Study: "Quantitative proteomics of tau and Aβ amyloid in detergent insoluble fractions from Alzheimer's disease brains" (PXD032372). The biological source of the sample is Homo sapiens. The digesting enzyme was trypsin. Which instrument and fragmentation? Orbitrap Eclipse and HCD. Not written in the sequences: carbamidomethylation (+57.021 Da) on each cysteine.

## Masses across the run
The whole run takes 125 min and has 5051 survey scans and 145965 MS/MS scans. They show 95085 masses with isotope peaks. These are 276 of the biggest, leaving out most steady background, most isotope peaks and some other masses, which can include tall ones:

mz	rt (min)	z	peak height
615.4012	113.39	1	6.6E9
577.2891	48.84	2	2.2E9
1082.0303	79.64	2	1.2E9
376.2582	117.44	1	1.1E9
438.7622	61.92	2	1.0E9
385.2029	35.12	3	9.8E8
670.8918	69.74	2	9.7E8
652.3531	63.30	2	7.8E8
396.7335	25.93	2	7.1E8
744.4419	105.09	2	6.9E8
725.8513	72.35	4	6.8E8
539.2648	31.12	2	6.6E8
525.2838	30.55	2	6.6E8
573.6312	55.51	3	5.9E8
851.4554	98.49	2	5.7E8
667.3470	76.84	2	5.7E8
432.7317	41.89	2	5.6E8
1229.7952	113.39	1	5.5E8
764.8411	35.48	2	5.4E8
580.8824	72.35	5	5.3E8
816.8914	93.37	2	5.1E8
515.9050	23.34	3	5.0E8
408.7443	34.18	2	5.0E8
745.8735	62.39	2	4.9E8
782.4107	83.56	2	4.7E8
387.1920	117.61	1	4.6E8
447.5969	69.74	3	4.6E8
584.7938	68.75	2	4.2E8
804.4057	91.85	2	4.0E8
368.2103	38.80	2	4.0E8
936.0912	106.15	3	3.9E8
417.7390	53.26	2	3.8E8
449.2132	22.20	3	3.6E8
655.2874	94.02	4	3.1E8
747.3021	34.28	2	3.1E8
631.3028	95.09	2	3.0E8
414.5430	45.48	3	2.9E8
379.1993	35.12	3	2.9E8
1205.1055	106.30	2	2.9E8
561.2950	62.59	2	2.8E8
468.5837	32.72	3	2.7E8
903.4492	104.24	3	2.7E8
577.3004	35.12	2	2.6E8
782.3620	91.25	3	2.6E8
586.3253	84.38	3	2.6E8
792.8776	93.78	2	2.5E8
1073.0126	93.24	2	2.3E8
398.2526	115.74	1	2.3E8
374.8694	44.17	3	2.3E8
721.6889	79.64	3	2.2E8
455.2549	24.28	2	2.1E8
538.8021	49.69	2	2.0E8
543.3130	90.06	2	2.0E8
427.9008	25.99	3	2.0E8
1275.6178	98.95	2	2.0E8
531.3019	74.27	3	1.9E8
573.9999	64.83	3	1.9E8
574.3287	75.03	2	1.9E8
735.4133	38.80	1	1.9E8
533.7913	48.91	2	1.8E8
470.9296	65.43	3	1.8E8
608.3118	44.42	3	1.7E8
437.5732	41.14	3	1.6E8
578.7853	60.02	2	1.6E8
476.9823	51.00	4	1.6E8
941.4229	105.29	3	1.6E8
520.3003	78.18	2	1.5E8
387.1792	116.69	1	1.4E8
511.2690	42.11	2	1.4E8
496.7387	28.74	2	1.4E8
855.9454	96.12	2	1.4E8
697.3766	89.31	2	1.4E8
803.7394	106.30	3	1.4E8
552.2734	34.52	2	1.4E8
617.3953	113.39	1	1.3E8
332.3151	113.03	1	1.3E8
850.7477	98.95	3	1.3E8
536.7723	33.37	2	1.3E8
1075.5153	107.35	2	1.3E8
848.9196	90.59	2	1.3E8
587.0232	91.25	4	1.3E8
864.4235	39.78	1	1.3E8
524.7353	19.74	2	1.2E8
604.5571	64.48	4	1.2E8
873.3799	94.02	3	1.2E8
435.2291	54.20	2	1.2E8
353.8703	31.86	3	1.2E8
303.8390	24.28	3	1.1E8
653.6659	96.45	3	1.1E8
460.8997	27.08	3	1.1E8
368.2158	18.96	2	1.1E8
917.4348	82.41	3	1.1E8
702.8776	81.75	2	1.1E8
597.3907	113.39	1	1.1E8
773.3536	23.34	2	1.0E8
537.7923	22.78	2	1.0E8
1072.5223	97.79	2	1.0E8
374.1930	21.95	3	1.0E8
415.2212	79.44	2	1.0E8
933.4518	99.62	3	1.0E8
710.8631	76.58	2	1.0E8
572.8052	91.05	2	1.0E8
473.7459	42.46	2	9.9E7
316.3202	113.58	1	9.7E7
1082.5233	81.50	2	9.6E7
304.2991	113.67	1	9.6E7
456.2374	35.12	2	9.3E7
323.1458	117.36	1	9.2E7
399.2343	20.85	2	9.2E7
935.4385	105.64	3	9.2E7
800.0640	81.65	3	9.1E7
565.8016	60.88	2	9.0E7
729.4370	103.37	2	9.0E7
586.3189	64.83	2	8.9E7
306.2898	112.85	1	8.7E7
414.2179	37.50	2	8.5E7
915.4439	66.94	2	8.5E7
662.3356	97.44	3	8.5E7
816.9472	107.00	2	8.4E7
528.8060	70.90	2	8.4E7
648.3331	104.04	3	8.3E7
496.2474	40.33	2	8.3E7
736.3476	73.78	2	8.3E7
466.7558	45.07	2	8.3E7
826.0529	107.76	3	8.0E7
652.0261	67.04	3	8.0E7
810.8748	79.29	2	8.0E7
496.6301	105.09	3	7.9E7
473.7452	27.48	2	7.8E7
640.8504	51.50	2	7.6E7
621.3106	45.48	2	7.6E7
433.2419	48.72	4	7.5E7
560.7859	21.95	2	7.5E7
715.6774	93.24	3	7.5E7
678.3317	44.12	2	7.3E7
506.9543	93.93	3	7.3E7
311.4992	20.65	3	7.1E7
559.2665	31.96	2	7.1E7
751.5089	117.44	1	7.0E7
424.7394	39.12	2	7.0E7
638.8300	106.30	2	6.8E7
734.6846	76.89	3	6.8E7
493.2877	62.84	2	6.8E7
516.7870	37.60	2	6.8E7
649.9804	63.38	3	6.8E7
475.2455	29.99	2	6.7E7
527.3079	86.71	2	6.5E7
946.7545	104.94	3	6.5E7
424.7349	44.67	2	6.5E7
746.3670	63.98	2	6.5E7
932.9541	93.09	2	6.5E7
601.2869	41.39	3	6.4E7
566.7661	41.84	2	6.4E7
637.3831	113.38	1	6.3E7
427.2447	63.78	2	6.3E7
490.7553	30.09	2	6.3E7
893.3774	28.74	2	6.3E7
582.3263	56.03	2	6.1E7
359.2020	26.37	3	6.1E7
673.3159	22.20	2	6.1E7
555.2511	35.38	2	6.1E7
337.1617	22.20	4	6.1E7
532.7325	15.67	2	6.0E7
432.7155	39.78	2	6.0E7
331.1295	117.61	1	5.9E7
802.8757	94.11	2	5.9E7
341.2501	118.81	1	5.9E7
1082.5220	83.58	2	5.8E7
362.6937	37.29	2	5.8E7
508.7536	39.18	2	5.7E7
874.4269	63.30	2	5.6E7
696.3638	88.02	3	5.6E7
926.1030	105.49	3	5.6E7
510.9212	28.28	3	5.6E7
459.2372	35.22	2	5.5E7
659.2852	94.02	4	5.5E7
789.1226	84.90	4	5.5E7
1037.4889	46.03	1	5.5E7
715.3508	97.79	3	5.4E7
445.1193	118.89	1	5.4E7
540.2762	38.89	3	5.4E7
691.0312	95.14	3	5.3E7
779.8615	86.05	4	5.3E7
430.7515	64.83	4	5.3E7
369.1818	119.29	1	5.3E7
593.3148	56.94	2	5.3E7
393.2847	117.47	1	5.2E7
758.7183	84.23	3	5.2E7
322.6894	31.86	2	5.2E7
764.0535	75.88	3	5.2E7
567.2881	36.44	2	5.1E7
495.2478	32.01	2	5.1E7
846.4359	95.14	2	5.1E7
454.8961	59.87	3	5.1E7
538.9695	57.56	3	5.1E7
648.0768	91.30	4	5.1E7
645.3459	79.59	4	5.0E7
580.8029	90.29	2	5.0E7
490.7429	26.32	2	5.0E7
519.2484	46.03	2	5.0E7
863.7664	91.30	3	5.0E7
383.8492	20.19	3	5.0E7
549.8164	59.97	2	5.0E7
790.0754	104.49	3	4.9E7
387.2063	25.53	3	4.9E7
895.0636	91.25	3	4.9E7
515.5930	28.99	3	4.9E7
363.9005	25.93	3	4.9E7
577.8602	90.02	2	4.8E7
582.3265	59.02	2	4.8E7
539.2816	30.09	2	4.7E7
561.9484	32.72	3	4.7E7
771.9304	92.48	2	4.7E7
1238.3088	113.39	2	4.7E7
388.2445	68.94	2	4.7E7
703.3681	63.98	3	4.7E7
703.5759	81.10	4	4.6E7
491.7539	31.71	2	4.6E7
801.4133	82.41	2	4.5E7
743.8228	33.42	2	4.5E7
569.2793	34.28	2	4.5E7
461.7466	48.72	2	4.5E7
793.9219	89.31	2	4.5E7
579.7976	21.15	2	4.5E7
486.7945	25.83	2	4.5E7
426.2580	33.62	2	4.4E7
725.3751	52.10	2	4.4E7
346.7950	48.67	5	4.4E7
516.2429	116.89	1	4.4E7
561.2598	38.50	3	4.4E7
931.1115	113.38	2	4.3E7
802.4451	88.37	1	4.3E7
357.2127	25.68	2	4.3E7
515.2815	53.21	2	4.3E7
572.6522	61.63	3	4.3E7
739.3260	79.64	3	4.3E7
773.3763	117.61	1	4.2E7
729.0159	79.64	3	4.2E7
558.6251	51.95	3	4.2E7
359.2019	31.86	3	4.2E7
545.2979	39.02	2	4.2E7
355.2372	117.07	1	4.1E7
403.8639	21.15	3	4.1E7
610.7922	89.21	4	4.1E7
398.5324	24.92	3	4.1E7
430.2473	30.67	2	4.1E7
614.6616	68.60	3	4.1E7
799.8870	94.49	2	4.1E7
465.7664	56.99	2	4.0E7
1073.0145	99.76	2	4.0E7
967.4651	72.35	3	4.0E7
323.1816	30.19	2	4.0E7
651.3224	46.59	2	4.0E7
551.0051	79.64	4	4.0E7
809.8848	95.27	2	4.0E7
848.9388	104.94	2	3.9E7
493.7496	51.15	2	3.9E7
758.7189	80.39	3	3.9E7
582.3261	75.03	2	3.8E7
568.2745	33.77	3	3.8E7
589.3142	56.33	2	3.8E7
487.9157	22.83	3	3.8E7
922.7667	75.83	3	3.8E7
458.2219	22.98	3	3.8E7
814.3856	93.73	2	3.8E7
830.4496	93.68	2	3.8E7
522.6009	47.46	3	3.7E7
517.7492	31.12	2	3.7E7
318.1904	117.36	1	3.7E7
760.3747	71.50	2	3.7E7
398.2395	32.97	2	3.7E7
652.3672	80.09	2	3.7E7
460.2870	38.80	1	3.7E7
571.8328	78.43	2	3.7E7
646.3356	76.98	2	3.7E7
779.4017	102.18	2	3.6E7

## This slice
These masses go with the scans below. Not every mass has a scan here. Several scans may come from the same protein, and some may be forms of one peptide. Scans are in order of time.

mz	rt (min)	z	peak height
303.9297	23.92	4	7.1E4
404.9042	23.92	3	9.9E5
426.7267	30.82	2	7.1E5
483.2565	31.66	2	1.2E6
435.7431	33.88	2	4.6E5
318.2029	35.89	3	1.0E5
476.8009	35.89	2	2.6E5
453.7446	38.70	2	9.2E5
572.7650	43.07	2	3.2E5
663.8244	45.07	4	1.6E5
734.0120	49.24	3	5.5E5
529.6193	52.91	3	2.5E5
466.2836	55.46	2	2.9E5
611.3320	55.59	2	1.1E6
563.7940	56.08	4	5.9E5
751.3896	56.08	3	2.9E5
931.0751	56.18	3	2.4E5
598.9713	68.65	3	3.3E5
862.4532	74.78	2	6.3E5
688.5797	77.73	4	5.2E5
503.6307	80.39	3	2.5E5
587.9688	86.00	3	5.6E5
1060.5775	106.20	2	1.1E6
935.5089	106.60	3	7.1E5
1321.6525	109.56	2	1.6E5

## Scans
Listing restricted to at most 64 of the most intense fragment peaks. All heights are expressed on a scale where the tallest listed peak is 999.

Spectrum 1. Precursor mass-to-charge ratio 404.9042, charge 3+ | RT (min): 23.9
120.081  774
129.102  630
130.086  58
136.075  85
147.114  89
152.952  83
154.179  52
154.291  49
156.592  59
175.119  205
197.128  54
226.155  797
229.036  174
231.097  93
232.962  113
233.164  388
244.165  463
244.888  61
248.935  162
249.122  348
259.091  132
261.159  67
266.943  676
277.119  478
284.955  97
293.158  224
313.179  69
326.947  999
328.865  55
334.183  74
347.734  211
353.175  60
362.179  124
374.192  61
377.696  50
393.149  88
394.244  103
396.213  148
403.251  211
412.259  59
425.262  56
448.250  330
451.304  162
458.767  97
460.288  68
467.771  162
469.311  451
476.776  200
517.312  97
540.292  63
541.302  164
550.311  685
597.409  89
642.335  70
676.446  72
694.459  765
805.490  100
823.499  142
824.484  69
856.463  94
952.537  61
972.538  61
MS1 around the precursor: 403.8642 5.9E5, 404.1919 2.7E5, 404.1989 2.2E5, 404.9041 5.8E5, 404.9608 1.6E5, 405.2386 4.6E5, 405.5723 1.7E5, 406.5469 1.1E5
Fragment ions: 120.08 -> immonium F, 129.10 -> y1-18, 130.09 -> y1-17, 147.11 -> y1, 226.16 -> y2-18, 231.10 -> int(EE-28), 233.16 -> a2, 244.17 -> y2, 249.12 -> int(FE-28), 259.09 -> int(EE), 261.16 -> b2, 277.12 -> int(FE), 347.73 -> y6^2+, 403.25 -> y7-18^2+, 412.26 -> y7^2+, 451.30 -> y4-18, 467.77 -> y8-18^2+, 469.31 -> y4, 476.78 -> y8^2+, 541.30 -> y9-18^2+, 550.31 -> y9^2+, 597.41 -> y5, 694.46 -> y6, 805.49 -> y7-18, 823.50 -> y7, 952.54 -> y8
Proposed sequence: LFEEPKPKPK
Posterior probability: 99%

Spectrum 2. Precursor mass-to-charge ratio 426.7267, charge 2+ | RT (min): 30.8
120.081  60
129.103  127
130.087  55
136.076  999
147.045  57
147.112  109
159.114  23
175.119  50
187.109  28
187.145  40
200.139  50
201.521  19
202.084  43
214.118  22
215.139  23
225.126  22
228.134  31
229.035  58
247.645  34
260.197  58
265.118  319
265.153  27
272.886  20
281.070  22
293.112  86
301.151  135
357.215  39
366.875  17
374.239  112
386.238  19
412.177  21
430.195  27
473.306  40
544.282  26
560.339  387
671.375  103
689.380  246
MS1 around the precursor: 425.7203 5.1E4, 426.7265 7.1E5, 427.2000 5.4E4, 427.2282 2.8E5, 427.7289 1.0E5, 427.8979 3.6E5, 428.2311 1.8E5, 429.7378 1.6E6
Fragment ions: 129.10 -> y1-18, 130.09 -> y1-17, 136.08 -> immonium Y, 147.11 -> y1, 200.14 -> int(NI-28), 214.12 -> int(VN), 228.13 -> int(NI), 260.20 -> y2, 265.12 -> a2, 293.11 -> b2, 301.15 -> int(SVN), 357.22 -> y3-17, 374.24 -> y3, 430.20 -> int(ESVN), 473.31 -> y4, 560.34 -> y5, 671.38 -> y6-18, 689.38 -> y6
Proposed sequence: YESVNIK
Posterior probability: 99%

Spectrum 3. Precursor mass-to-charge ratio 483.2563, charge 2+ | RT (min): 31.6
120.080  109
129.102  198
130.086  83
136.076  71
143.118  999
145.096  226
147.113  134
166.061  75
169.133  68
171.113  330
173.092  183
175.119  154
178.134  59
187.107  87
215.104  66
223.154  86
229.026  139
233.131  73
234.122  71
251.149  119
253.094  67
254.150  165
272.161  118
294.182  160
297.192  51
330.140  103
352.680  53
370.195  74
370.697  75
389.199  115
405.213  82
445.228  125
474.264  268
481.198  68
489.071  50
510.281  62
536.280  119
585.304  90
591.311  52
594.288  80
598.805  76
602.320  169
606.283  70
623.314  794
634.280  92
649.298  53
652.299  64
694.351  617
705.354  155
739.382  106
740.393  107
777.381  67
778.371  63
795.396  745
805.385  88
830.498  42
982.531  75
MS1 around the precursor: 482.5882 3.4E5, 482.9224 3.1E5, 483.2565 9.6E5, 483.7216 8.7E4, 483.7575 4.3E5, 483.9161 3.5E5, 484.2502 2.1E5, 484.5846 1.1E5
Fragment ions: 120.08 -> immonium F, 129.10 -> y1-18, 130.09 -> y1-17, 143.12 -> a2, 145.10 -> int(TA-28), 147.11 -> y1, 171.11 -> b2, 173.09 -> int(TA), 254.15 -> b3-18, 272.16 -> b3, 294.18 -> y2, 330.14 -> int(SNQ), 389.20 -> y7-18^2+, 405.21 -> y3-17, 536.28 -> y4, 606.28 -> y5-17, 623.31 -> y5, 694.35 -> y6, 777.38 -> y7-18, 778.37 -> y7-17, 795.40 -> y7
Proposed sequence: GLTASNQFK
Posterior probability: 99%

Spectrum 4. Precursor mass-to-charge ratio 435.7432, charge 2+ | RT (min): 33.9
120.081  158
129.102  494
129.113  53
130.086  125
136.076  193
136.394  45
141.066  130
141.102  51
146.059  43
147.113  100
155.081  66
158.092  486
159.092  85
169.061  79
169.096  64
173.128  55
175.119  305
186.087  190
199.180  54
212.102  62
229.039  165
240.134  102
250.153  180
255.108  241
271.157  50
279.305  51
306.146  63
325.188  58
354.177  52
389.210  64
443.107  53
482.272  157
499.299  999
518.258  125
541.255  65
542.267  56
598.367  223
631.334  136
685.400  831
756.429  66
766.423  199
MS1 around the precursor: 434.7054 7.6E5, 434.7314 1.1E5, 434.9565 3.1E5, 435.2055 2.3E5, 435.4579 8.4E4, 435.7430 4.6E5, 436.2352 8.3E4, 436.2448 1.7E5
Fragment ions: 129.11 -> immonium R, 158.09 -> a2, 169.06 -> b2-17, 175.12 -> y1, 186.09 -> b2, 212.10 -> int(PN), 250.15 -> y4^2+, 255.11 -> b3-18, 325.19 -> int(PNL), 354.18 -> b4-18, 482.27 -> y4-17, 499.30 -> y4, 598.37 -> y5, 685.40 -> y6, 756.43 -> y7
Proposed sequence: NASVPNLR
Posterior probability: 99%

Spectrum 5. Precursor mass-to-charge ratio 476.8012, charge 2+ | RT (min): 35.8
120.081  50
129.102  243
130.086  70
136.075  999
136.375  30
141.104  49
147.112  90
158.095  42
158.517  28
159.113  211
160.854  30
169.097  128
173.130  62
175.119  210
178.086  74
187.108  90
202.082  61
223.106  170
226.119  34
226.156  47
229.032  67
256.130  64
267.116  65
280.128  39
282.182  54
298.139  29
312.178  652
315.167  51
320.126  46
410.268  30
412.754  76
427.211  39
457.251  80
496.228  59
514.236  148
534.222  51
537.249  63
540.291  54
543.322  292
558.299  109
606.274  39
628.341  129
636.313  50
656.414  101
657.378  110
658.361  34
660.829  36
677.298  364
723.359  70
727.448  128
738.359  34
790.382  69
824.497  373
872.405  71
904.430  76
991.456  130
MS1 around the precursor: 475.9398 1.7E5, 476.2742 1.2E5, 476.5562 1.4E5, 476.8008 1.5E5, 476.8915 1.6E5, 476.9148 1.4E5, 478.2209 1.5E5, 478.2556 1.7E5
Fragment ions: 158.10 -> y1-17, 175.12 -> y1, 226.16 -> b2, 412.75 -> y8^2+, 543.32 -> y5, 656.41 -> y6, 727.45 -> y7, 824.50 -> y8
Proposed sequence: KPALPALSR
Posterior probability: 99%
Probable co-eluting peptide: YSSVSNIYSDHR (3+, m/z 476.56): 312.18 -> y2, 514.24 -> y4, 677.30 -> y5, 790.38 -> y6, 904.43 -> y7, 991.46 -> y8

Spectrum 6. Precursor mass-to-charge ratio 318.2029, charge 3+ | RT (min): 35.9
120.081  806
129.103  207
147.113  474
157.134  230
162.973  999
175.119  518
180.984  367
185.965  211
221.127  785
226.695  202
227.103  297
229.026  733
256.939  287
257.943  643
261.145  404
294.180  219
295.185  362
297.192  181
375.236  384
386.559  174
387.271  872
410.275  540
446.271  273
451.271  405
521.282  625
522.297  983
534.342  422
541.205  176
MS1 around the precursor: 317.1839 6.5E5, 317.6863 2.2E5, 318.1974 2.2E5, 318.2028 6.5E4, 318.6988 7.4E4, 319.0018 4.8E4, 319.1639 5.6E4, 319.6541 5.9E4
Fragment ions: 175.12 -> y1, 297.19 -> b3, 375.24 -> y3, 410.28 -> b4, 446.27 -> y4
Proposed sequence: KPALPALSR
Posterior probability: 90%

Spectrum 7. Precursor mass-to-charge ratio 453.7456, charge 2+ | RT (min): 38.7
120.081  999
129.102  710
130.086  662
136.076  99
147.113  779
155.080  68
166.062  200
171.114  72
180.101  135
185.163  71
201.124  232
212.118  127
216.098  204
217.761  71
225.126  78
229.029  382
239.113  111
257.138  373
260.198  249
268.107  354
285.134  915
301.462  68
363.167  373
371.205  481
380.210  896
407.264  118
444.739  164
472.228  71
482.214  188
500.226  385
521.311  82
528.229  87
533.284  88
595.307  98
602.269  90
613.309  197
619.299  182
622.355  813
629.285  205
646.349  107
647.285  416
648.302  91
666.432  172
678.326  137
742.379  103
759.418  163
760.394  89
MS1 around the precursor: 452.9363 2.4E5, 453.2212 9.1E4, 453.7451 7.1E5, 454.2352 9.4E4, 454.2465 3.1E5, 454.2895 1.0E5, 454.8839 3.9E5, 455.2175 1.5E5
Fragment ions: 120.08 -> immonium F, 129.10 -> y1-18, 130.09 -> y1-17, 147.11 -> y1, 216.10 -> int(TN), 239.11 -> int(HT), 257.14 -> a2, 260.20 -> y2, 285.13 -> b2, 363.17 -> int(TNF), 371.21 -> y6-18^2+, 380.21 -> y6^2+, 407.26 -> y3, 444.74 -> precursor-18^2+, 472.23 -> a4, 482.21 -> b4-18, 500.23 -> b4, 521.31 -> y4, 619.30 -> a5, 622.36 -> y5, 629.29 -> b5-18, 647.29 -> b5, 742.38 -> b6-18, 759.42 -> y6
Proposed sequence: FHTNFLK
Posterior probability: 99%

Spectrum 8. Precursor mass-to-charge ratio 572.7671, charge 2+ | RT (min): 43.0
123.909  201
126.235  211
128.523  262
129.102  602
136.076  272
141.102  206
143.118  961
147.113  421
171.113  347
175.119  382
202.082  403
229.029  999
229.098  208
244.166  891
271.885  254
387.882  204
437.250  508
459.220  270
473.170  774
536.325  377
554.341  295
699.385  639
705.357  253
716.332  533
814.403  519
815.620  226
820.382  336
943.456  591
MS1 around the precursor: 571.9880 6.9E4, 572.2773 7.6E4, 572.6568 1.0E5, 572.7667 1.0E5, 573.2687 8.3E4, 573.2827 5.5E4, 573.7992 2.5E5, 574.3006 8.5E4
Fragment ions: 136.08 -> immonium Y, 175.12 -> y1, 202.08 -> b2, 437.25 -> y3, 536.33 -> y4, 699.39 -> y5, 814.40 -> y6, 943.46 -> y7
Proposed sequence: SNEDYVYVR
Posterior probability: 99%

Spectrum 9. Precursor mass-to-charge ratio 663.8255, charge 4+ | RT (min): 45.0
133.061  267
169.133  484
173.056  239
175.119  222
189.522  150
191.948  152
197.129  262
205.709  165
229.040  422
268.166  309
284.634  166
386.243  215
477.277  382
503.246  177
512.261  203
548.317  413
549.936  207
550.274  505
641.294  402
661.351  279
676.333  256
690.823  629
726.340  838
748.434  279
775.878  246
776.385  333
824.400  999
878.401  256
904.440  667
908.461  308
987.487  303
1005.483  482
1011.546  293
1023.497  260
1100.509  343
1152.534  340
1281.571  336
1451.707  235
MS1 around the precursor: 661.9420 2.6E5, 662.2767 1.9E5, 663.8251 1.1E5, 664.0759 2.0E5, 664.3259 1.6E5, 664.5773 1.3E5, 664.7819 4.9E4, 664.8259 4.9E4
Fragment ions: 169.13 -> int(PV-28), 175.12 -> y1, 197.13 -> int(PV), 268.17 -> int(PVA), 386.24 -> b4, 477.28 -> y4, 503.25 -> b10^2+, 548.32 -> y5, 549.94 -> y15^3+, 641.29 -> y11^2+, 661.35 -> b7, 690.82 -> y12^2+, 726.34 -> y13^2+, 748.43 -> y7, 775.88 -> y14^2+, 776.39 -> y14^2+ iso1, 824.40 -> y15^2+, 904.44 -> b9, 908.46 -> y8, 987.49 -> b10-18, 1005.48 -> b10, 1023.50 -> y9, 1152.53 -> y10, 1281.57 -> y11, 1451.71 -> y13
Proposed sequence: KGSISSTQDTPVAVEEDCSLASSKR
Posterior probability: 99%

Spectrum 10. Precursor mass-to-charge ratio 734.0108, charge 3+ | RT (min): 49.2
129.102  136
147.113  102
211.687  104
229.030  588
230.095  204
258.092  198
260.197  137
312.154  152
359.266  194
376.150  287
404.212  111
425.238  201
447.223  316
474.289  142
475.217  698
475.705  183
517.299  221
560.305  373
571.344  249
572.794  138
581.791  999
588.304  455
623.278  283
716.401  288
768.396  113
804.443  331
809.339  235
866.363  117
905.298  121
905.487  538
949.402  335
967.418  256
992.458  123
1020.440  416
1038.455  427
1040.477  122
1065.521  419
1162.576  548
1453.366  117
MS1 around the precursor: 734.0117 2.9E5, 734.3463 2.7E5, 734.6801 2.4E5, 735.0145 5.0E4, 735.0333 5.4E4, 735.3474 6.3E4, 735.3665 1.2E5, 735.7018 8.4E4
Fragment ions: 129.10 -> y1-18, 147.11 -> y1, 230.10 -> int(PC-28), 258.09 -> int(PC), 404.21 -> y3, 517.30 -> y4, 572.79 -> y10-18^2+, 581.79 -> y10^2+, 623.28 -> b5, 804.44 -> y7, 809.34 -> b7, 866.36 -> b8, 905.49 -> y8, 949.40 -> b9-18, 967.42 -> b9, 1020.44 -> b10-18, 1038.46 -> b10, 1065.52 -> y9, 1162.58 -> y10
Proposed sequence: LDEHQGEGTAPCTSSILQEK
Posterior probability: 99%

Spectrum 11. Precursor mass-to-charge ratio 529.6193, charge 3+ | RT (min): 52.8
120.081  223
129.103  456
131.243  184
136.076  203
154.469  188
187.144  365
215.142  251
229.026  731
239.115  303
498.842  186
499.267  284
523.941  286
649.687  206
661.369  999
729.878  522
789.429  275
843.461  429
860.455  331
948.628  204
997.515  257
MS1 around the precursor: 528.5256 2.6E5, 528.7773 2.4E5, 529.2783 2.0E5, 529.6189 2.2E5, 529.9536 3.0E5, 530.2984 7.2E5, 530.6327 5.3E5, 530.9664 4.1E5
Fragment ions: 120.08 -> immonium F, 499.27 -> y8^2+, 523.94 -> precursor-17^3+, 661.37 -> y5, 729.88 -> y13^2+, 789.43 -> y6, 860.46 -> y7, 997.52 -> y8
Proposed sequence: KGSFGLHAQPEFLR
Posterior probability: 90%

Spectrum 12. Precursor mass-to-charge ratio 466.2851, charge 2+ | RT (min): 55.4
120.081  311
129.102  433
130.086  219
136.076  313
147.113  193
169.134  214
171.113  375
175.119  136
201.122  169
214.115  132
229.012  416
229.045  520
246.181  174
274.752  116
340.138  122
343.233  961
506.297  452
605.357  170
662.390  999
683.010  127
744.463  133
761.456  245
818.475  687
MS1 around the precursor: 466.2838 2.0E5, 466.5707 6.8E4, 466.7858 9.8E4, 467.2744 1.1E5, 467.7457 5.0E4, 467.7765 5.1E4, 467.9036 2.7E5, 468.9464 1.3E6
Fragment ions: 129.10 -> y1-18, 130.09 -> y1-17, 136.08 -> immonium Y, 147.11 -> y1, 171.11 -> b2, 246.18 -> y2, 343.23 -> y3, 506.30 -> y4, 605.36 -> y5, 662.39 -> y6, 761.46 -> y7, 818.48 -> y8
Proposed sequence: LGVGVYPVK
Posterior probability: 99%

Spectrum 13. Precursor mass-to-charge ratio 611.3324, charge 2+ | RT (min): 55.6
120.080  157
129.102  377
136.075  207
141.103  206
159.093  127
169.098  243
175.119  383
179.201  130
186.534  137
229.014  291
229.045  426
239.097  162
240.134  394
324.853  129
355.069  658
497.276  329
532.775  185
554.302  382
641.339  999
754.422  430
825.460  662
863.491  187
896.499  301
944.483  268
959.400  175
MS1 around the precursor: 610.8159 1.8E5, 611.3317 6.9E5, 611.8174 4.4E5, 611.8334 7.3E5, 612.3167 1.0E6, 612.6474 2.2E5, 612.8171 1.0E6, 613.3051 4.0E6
Fragment ions: 141.10 -> int(PA-28), 169.10 -> int(PA), 175.12 -> y1, 240.13 -> int(PAA), 497.28 -> y10^2+, 554.30 -> y5, 641.34 -> y6, 754.42 -> y7, 825.46 -> y8, 896.50 -> y9
Proposed sequence: LDPAALSPANPR
Posterior probability: 99%

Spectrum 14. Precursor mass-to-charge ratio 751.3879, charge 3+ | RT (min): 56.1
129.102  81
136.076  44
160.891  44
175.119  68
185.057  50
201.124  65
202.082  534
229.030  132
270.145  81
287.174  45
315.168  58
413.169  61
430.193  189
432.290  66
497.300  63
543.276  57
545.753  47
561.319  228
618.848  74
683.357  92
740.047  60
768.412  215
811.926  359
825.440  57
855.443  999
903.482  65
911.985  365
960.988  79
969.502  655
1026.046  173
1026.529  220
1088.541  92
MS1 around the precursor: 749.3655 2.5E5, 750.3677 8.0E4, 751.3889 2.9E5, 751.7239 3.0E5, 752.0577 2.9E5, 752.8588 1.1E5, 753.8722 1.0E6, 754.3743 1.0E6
Fragment ions: 175.12 -> y1, 185.06 -> b2-17, 201.12 -> int(IS), 202.08 -> b2, 287.17 -> a3, 315.17 -> b3, 413.17 -> b4-17, 430.19 -> b4, 543.28 -> b5, 561.32 -> y9^2+, 683.36 -> y11^2+, 768.41 -> y13^2+, 811.93 -> y14^2+, 855.44 -> y15^2+, 903.48 -> y16-17^2+, 911.99 -> y16^2+, 960.99 -> y17-17^2+, 969.50 -> y17^2+, 1026.05 -> y18^2+
Proposed sequence: SNIDISSGLEDEEPKRPLPR
Posterior probability: 99%

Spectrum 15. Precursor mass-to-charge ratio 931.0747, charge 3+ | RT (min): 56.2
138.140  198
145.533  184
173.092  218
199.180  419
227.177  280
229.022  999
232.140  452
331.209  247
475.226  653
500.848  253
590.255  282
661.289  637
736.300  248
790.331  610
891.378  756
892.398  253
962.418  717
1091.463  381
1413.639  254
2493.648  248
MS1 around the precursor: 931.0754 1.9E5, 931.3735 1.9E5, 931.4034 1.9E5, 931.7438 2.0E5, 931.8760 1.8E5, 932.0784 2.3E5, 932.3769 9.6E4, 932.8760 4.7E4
Fragment ions: 173.09 -> int(AT), 199.18 -> a2, 227.18 -> b2, 232.14 -> y2, 475.23 -> y5, 590.26 -> y6, 661.29 -> y7, 790.33 -> y8, 891.38 -> y9, 962.42 -> y10, 1091.46 -> y11, 1413.64 -> b13
Proposed sequence: LLETPYHCEAGAATDAEATEADGADGR
Posterior probability: 90%

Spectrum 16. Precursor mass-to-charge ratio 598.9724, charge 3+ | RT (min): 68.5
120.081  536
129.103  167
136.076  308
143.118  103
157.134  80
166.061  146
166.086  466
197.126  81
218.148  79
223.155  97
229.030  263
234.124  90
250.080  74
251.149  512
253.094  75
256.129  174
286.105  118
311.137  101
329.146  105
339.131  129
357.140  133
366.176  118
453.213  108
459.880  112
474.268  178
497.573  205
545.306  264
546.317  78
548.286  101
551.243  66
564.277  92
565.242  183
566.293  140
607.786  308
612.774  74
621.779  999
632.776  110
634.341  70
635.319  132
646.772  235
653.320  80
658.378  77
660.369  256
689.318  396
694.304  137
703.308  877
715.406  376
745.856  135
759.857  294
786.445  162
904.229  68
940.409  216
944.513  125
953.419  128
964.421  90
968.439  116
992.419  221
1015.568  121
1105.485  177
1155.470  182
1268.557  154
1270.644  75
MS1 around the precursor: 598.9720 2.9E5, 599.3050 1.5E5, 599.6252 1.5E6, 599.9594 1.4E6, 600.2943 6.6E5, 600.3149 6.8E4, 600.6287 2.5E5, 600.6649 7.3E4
Fragment ions: 129.10 -> y1-18, 218.15 -> y2, 286.11 -> b3, 329.15 -> a4, 339.13 -> b4-18, 357.14 -> b4, 474.27 -> y5, 545.31 -> y6, 658.38 -> y7, 715.41 -> y8, 786.45 -> y9, 944.51 -> y11, 992.42 -> b12-17, 1015.57 -> y12
Proposed sequence: [Gln->pyro-Glu]-QSSAPASPAASAAGLAGQAAK
Posterior probability: 99%

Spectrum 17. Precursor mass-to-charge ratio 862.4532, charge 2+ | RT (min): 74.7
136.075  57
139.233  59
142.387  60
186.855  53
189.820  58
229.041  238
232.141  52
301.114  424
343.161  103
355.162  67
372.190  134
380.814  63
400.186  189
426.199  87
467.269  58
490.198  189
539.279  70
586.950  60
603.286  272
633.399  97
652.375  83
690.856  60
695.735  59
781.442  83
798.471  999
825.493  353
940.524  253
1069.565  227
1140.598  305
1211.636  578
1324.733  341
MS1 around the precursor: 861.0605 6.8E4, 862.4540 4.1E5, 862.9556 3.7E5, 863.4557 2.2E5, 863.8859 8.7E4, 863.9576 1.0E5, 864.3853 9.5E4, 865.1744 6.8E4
Fragment ions: 232.14 -> y2, 301.11 -> b3, 372.19 -> a4, 400.19 -> b4, 825.49 -> y8, 940.52 -> y9, 1069.57 -> y10, 1140.60 -> y11, 1211.64 -> y12, 1324.73 -> y13
Proposed sequence: ANDVIAAEDGPQVLVGR
Posterior probability: 99%

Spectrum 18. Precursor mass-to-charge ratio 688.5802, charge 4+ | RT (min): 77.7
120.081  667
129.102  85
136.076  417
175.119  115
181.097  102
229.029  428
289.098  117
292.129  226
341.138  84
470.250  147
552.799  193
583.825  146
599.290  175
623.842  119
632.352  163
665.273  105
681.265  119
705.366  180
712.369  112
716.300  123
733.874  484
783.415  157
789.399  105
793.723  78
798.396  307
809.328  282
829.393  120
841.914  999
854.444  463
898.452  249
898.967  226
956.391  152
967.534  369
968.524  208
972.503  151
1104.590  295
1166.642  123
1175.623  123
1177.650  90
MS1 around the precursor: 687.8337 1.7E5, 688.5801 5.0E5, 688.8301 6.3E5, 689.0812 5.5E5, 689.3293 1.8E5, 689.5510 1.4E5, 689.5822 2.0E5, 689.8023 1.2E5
Fragment ions: 120.08 -> immonium F, 136.08 -> immonium Y, 175.12 -> y1, 289.10 -> int(QC), 292.13 -> b2, 470.25 -> y4, 552.80 -> y10^2+, 599.29 -> y5, 623.84 -> y12^2+, 681.27 -> b5, 705.37 -> y13^2+, 712.37 -> y6, 733.87 -> y14^2+, 783.42 -> y7, 789.40 -> y15-18^2+, 798.40 -> y15^2+, 809.33 -> b6, 841.91 -> y16^2+, 854.44 -> y8, 898.45 -> y17^2+, 956.39 -> b7, 967.53 -> y9, 1104.59 -> y10, 1175.62 -> y11
Proposed sequence: YQTQCQFLSEGYAAHLAALEASHR
Posterior probability: 99%

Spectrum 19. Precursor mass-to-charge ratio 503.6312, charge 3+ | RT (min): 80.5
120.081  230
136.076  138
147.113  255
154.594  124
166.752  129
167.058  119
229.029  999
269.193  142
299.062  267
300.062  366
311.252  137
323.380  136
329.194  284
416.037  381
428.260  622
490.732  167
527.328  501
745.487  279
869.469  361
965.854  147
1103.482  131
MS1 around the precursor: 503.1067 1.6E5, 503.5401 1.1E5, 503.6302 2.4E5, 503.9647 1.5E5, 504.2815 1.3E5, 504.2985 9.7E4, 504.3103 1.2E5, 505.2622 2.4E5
Fragment ions: 329.19 -> y3, 428.26 -> y4, 527.33 -> b5, 869.47 -> b8
Proposed sequence: KDLIGIDNLVVPGR
Posterior probability: 90%

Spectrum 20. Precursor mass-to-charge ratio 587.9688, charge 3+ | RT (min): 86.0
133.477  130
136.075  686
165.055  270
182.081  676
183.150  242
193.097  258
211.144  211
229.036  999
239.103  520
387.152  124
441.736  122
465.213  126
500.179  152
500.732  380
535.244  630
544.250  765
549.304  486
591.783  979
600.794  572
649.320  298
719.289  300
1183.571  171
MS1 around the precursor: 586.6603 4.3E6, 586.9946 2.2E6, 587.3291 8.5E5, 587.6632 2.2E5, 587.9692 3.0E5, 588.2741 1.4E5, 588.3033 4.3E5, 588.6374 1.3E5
Fragment ions: 136.08 -> immonium Y, 182.08 -> y1, 183.15 -> int(PL-28), 211.14 -> int(PL), 239.10 -> y2, 465.21 -> b8^2+, 500.73 -> b9^2+, 535.24 -> b10-18^2+, 544.25 -> b10^2+, 591.78 -> b11-18^2+, 600.79 -> b11^2+, 649.32 -> b12^2+, 719.29 -> b6, 1183.57 -> b11-17
Proposed sequence: SHQDNHPLASLPLLGY
Posterior probability: 99%

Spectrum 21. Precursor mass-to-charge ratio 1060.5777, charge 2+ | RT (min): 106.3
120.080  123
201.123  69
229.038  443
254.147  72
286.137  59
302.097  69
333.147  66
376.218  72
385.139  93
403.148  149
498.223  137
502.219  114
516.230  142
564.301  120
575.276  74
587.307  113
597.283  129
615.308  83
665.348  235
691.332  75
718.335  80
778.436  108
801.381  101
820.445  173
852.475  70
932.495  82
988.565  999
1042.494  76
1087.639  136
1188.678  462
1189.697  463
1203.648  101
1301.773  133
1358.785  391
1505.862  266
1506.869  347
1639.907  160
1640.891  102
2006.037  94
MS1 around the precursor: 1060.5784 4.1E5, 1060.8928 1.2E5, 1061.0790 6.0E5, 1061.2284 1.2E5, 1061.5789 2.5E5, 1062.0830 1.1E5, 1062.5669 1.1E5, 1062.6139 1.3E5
Fragment ions: 120.08 -> immonium F, 201.12 -> y2-17, 254.15 -> b3-18, 302.10 -> int(GED), 376.22 -> y4, 403.15 -> int(TGED), 498.22 -> b5-18, 516.23 -> b5, 564.30 -> y6, 587.31 -> a6, 597.28 -> b6-18, 615.31 -> b6, 665.35 -> y7, 778.44 -> y8, 801.38 -> b8-18, 988.57 -> y10, 1087.64 -> y11, 1188.68 -> y12, 1301.77 -> y13, 1358.79 -> y14, 1505.86 -> y15, 1506.87 -> y15 iso1
Proposed sequence: LTGEDVFGITVPLITSTTGAK
Posterior probability: 99%

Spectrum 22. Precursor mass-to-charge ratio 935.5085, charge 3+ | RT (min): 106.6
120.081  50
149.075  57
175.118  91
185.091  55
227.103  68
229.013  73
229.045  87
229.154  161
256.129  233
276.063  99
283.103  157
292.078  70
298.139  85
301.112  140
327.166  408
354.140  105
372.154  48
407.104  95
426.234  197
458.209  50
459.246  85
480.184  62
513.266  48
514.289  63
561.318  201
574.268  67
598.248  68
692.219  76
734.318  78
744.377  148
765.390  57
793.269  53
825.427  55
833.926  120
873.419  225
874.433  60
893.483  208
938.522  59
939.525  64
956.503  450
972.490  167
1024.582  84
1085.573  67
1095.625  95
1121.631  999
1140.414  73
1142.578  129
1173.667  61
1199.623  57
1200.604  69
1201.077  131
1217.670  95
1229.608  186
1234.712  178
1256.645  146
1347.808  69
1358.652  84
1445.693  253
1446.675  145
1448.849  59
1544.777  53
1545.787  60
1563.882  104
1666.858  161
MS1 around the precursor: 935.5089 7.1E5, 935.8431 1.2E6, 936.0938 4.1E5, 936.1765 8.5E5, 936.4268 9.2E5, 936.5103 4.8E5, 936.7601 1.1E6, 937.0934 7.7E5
Fragment ions: 229.15 -> y2, 283.10 -> b3-18, 301.11 -> b3, 354.14 -> b4-18, 372.15 -> b4, 561.32 -> y10^2+, 598.25 -> b7-17, 1024.58 -> y9, 1095.63 -> y20^2+, 1121.63 -> y10, 1173.67 -> y22^2+, 1217.67 -> y11-17, 1234.71 -> y11, 1347.81 -> y12, 1448.85 -> y13, 1563.88 -> y14, 1666.86 -> b17-17
Proposed sequence: EGNASGVSLLEALDTILPPTRPTDKPL
Posterior probability: 90%

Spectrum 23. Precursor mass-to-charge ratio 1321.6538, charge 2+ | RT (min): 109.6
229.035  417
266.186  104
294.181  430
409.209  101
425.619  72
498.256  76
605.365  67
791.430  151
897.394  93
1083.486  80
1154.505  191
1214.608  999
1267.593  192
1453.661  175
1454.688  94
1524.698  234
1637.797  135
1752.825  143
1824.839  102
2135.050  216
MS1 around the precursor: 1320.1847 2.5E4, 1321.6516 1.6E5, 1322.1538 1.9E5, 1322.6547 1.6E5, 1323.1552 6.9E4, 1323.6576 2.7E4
Fragment ions: 294.18 -> int(VPP), 409.21 -> b4, 498.26 -> int(PTLAD), 605.37 -> int(PPVPTL), 897.39 -> y7, 1154.51 -> y10, 1214.61 -> y22^2+, 1267.59 -> y11, 1453.66 -> y12, 1524.70 -> y13, 1637.80 -> y14, 1752.83 -> y15, 2135.05 -> y19
Proposed sequence: DVPPVPTLADIAWIAADEEETYAR
Posterior probability: 90%

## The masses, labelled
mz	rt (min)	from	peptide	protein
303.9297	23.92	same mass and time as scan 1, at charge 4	LFEEPKPKPK	FARP1
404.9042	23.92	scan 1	LFEEPKPKPK	FARP1
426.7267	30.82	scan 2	YESVNIK	PITPNM3
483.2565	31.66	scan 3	GLTASNQFK	FARP1
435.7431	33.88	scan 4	NASVPNLR	MTFR1L
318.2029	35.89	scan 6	KPALPALSR	MTFR1L
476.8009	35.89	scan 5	KPALPALSR	MTFR1L
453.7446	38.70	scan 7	FHTNFLK	FARP1
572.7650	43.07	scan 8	SNEDYVYVR	HIVEP2
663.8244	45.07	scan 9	KGSISSTQDTPVAVEEDCSLASSKR	PITPNM3
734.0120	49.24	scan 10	LDEHQGEGTAPCTSSILQEK	PITPNM3
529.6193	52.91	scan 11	KGSFGLHAQPEFLR	PITPNM3
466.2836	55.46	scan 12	LGVGVYPVK	PITPNM3
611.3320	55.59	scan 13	LDPAALSPANPR	PITPNM3
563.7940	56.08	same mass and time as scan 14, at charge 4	SNIDISSGLEDEEPKRPLPR	PITPNM3
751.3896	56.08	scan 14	SNIDISSGLEDEEPKRPLPR	PITPNM3
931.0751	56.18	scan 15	LLETPYHCEAGAATDAEATEADGADGR	SELENOO
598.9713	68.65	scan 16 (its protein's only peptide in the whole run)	[Gln->pyro-Glu]-QSSAPASPAASAAGLAGQAAK	CAMK2G (or a close relative) (rests on one peptide)
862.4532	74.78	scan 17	ANDVIAAEDGPQVLVGR	PITPNM3
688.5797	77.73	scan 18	YQTQCQFLSEGYAAHLAALEASHR	PITPNM3
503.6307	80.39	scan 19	KDLIGIDNLVVPGR	FARP1
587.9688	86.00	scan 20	SHQDNHPLASLPLLGY	FARP1
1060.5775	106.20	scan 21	LTGEDVFGITVPLITSTTGAK	YARS2
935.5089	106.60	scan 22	EGNASGVSLLEALDTILPPTRPTDKPL	EEF1A2
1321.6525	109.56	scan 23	DVPPVPTLADIAWIAADEEETYAR	MTFR1L

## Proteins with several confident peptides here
- Scans 1, 3, 7, 19 and 20: 5 peptides of FERM, ARHGEF and pleckstrin domain-containing protein 1 (FARP1, Q9Y4F1). These scans cover residues 318-327, 594-600, 745-758, 792-800 and 966-981 of its 1045 residues.
- Scans 2, 9, 10, 11, 12, 13, 14, 17 and 18: 9 peptides of Membrane-associated phosphatidylinositol transfer protein 3 (PITPNM3, Q9BZ71). These scans cover residues 71-90, 293-317, 321-340, 595-601, 606-617, 638-654, 707-715, 868-891 and 905-918 of its 974 residues.
- Scans 4, 5, 6 and 23: 3 peptides of Mitochondrial fission regulator 1-like (MTFR1L, Q9H019). These scans cover residues 55-78, 101-108 and 119-127 of its 292 residues.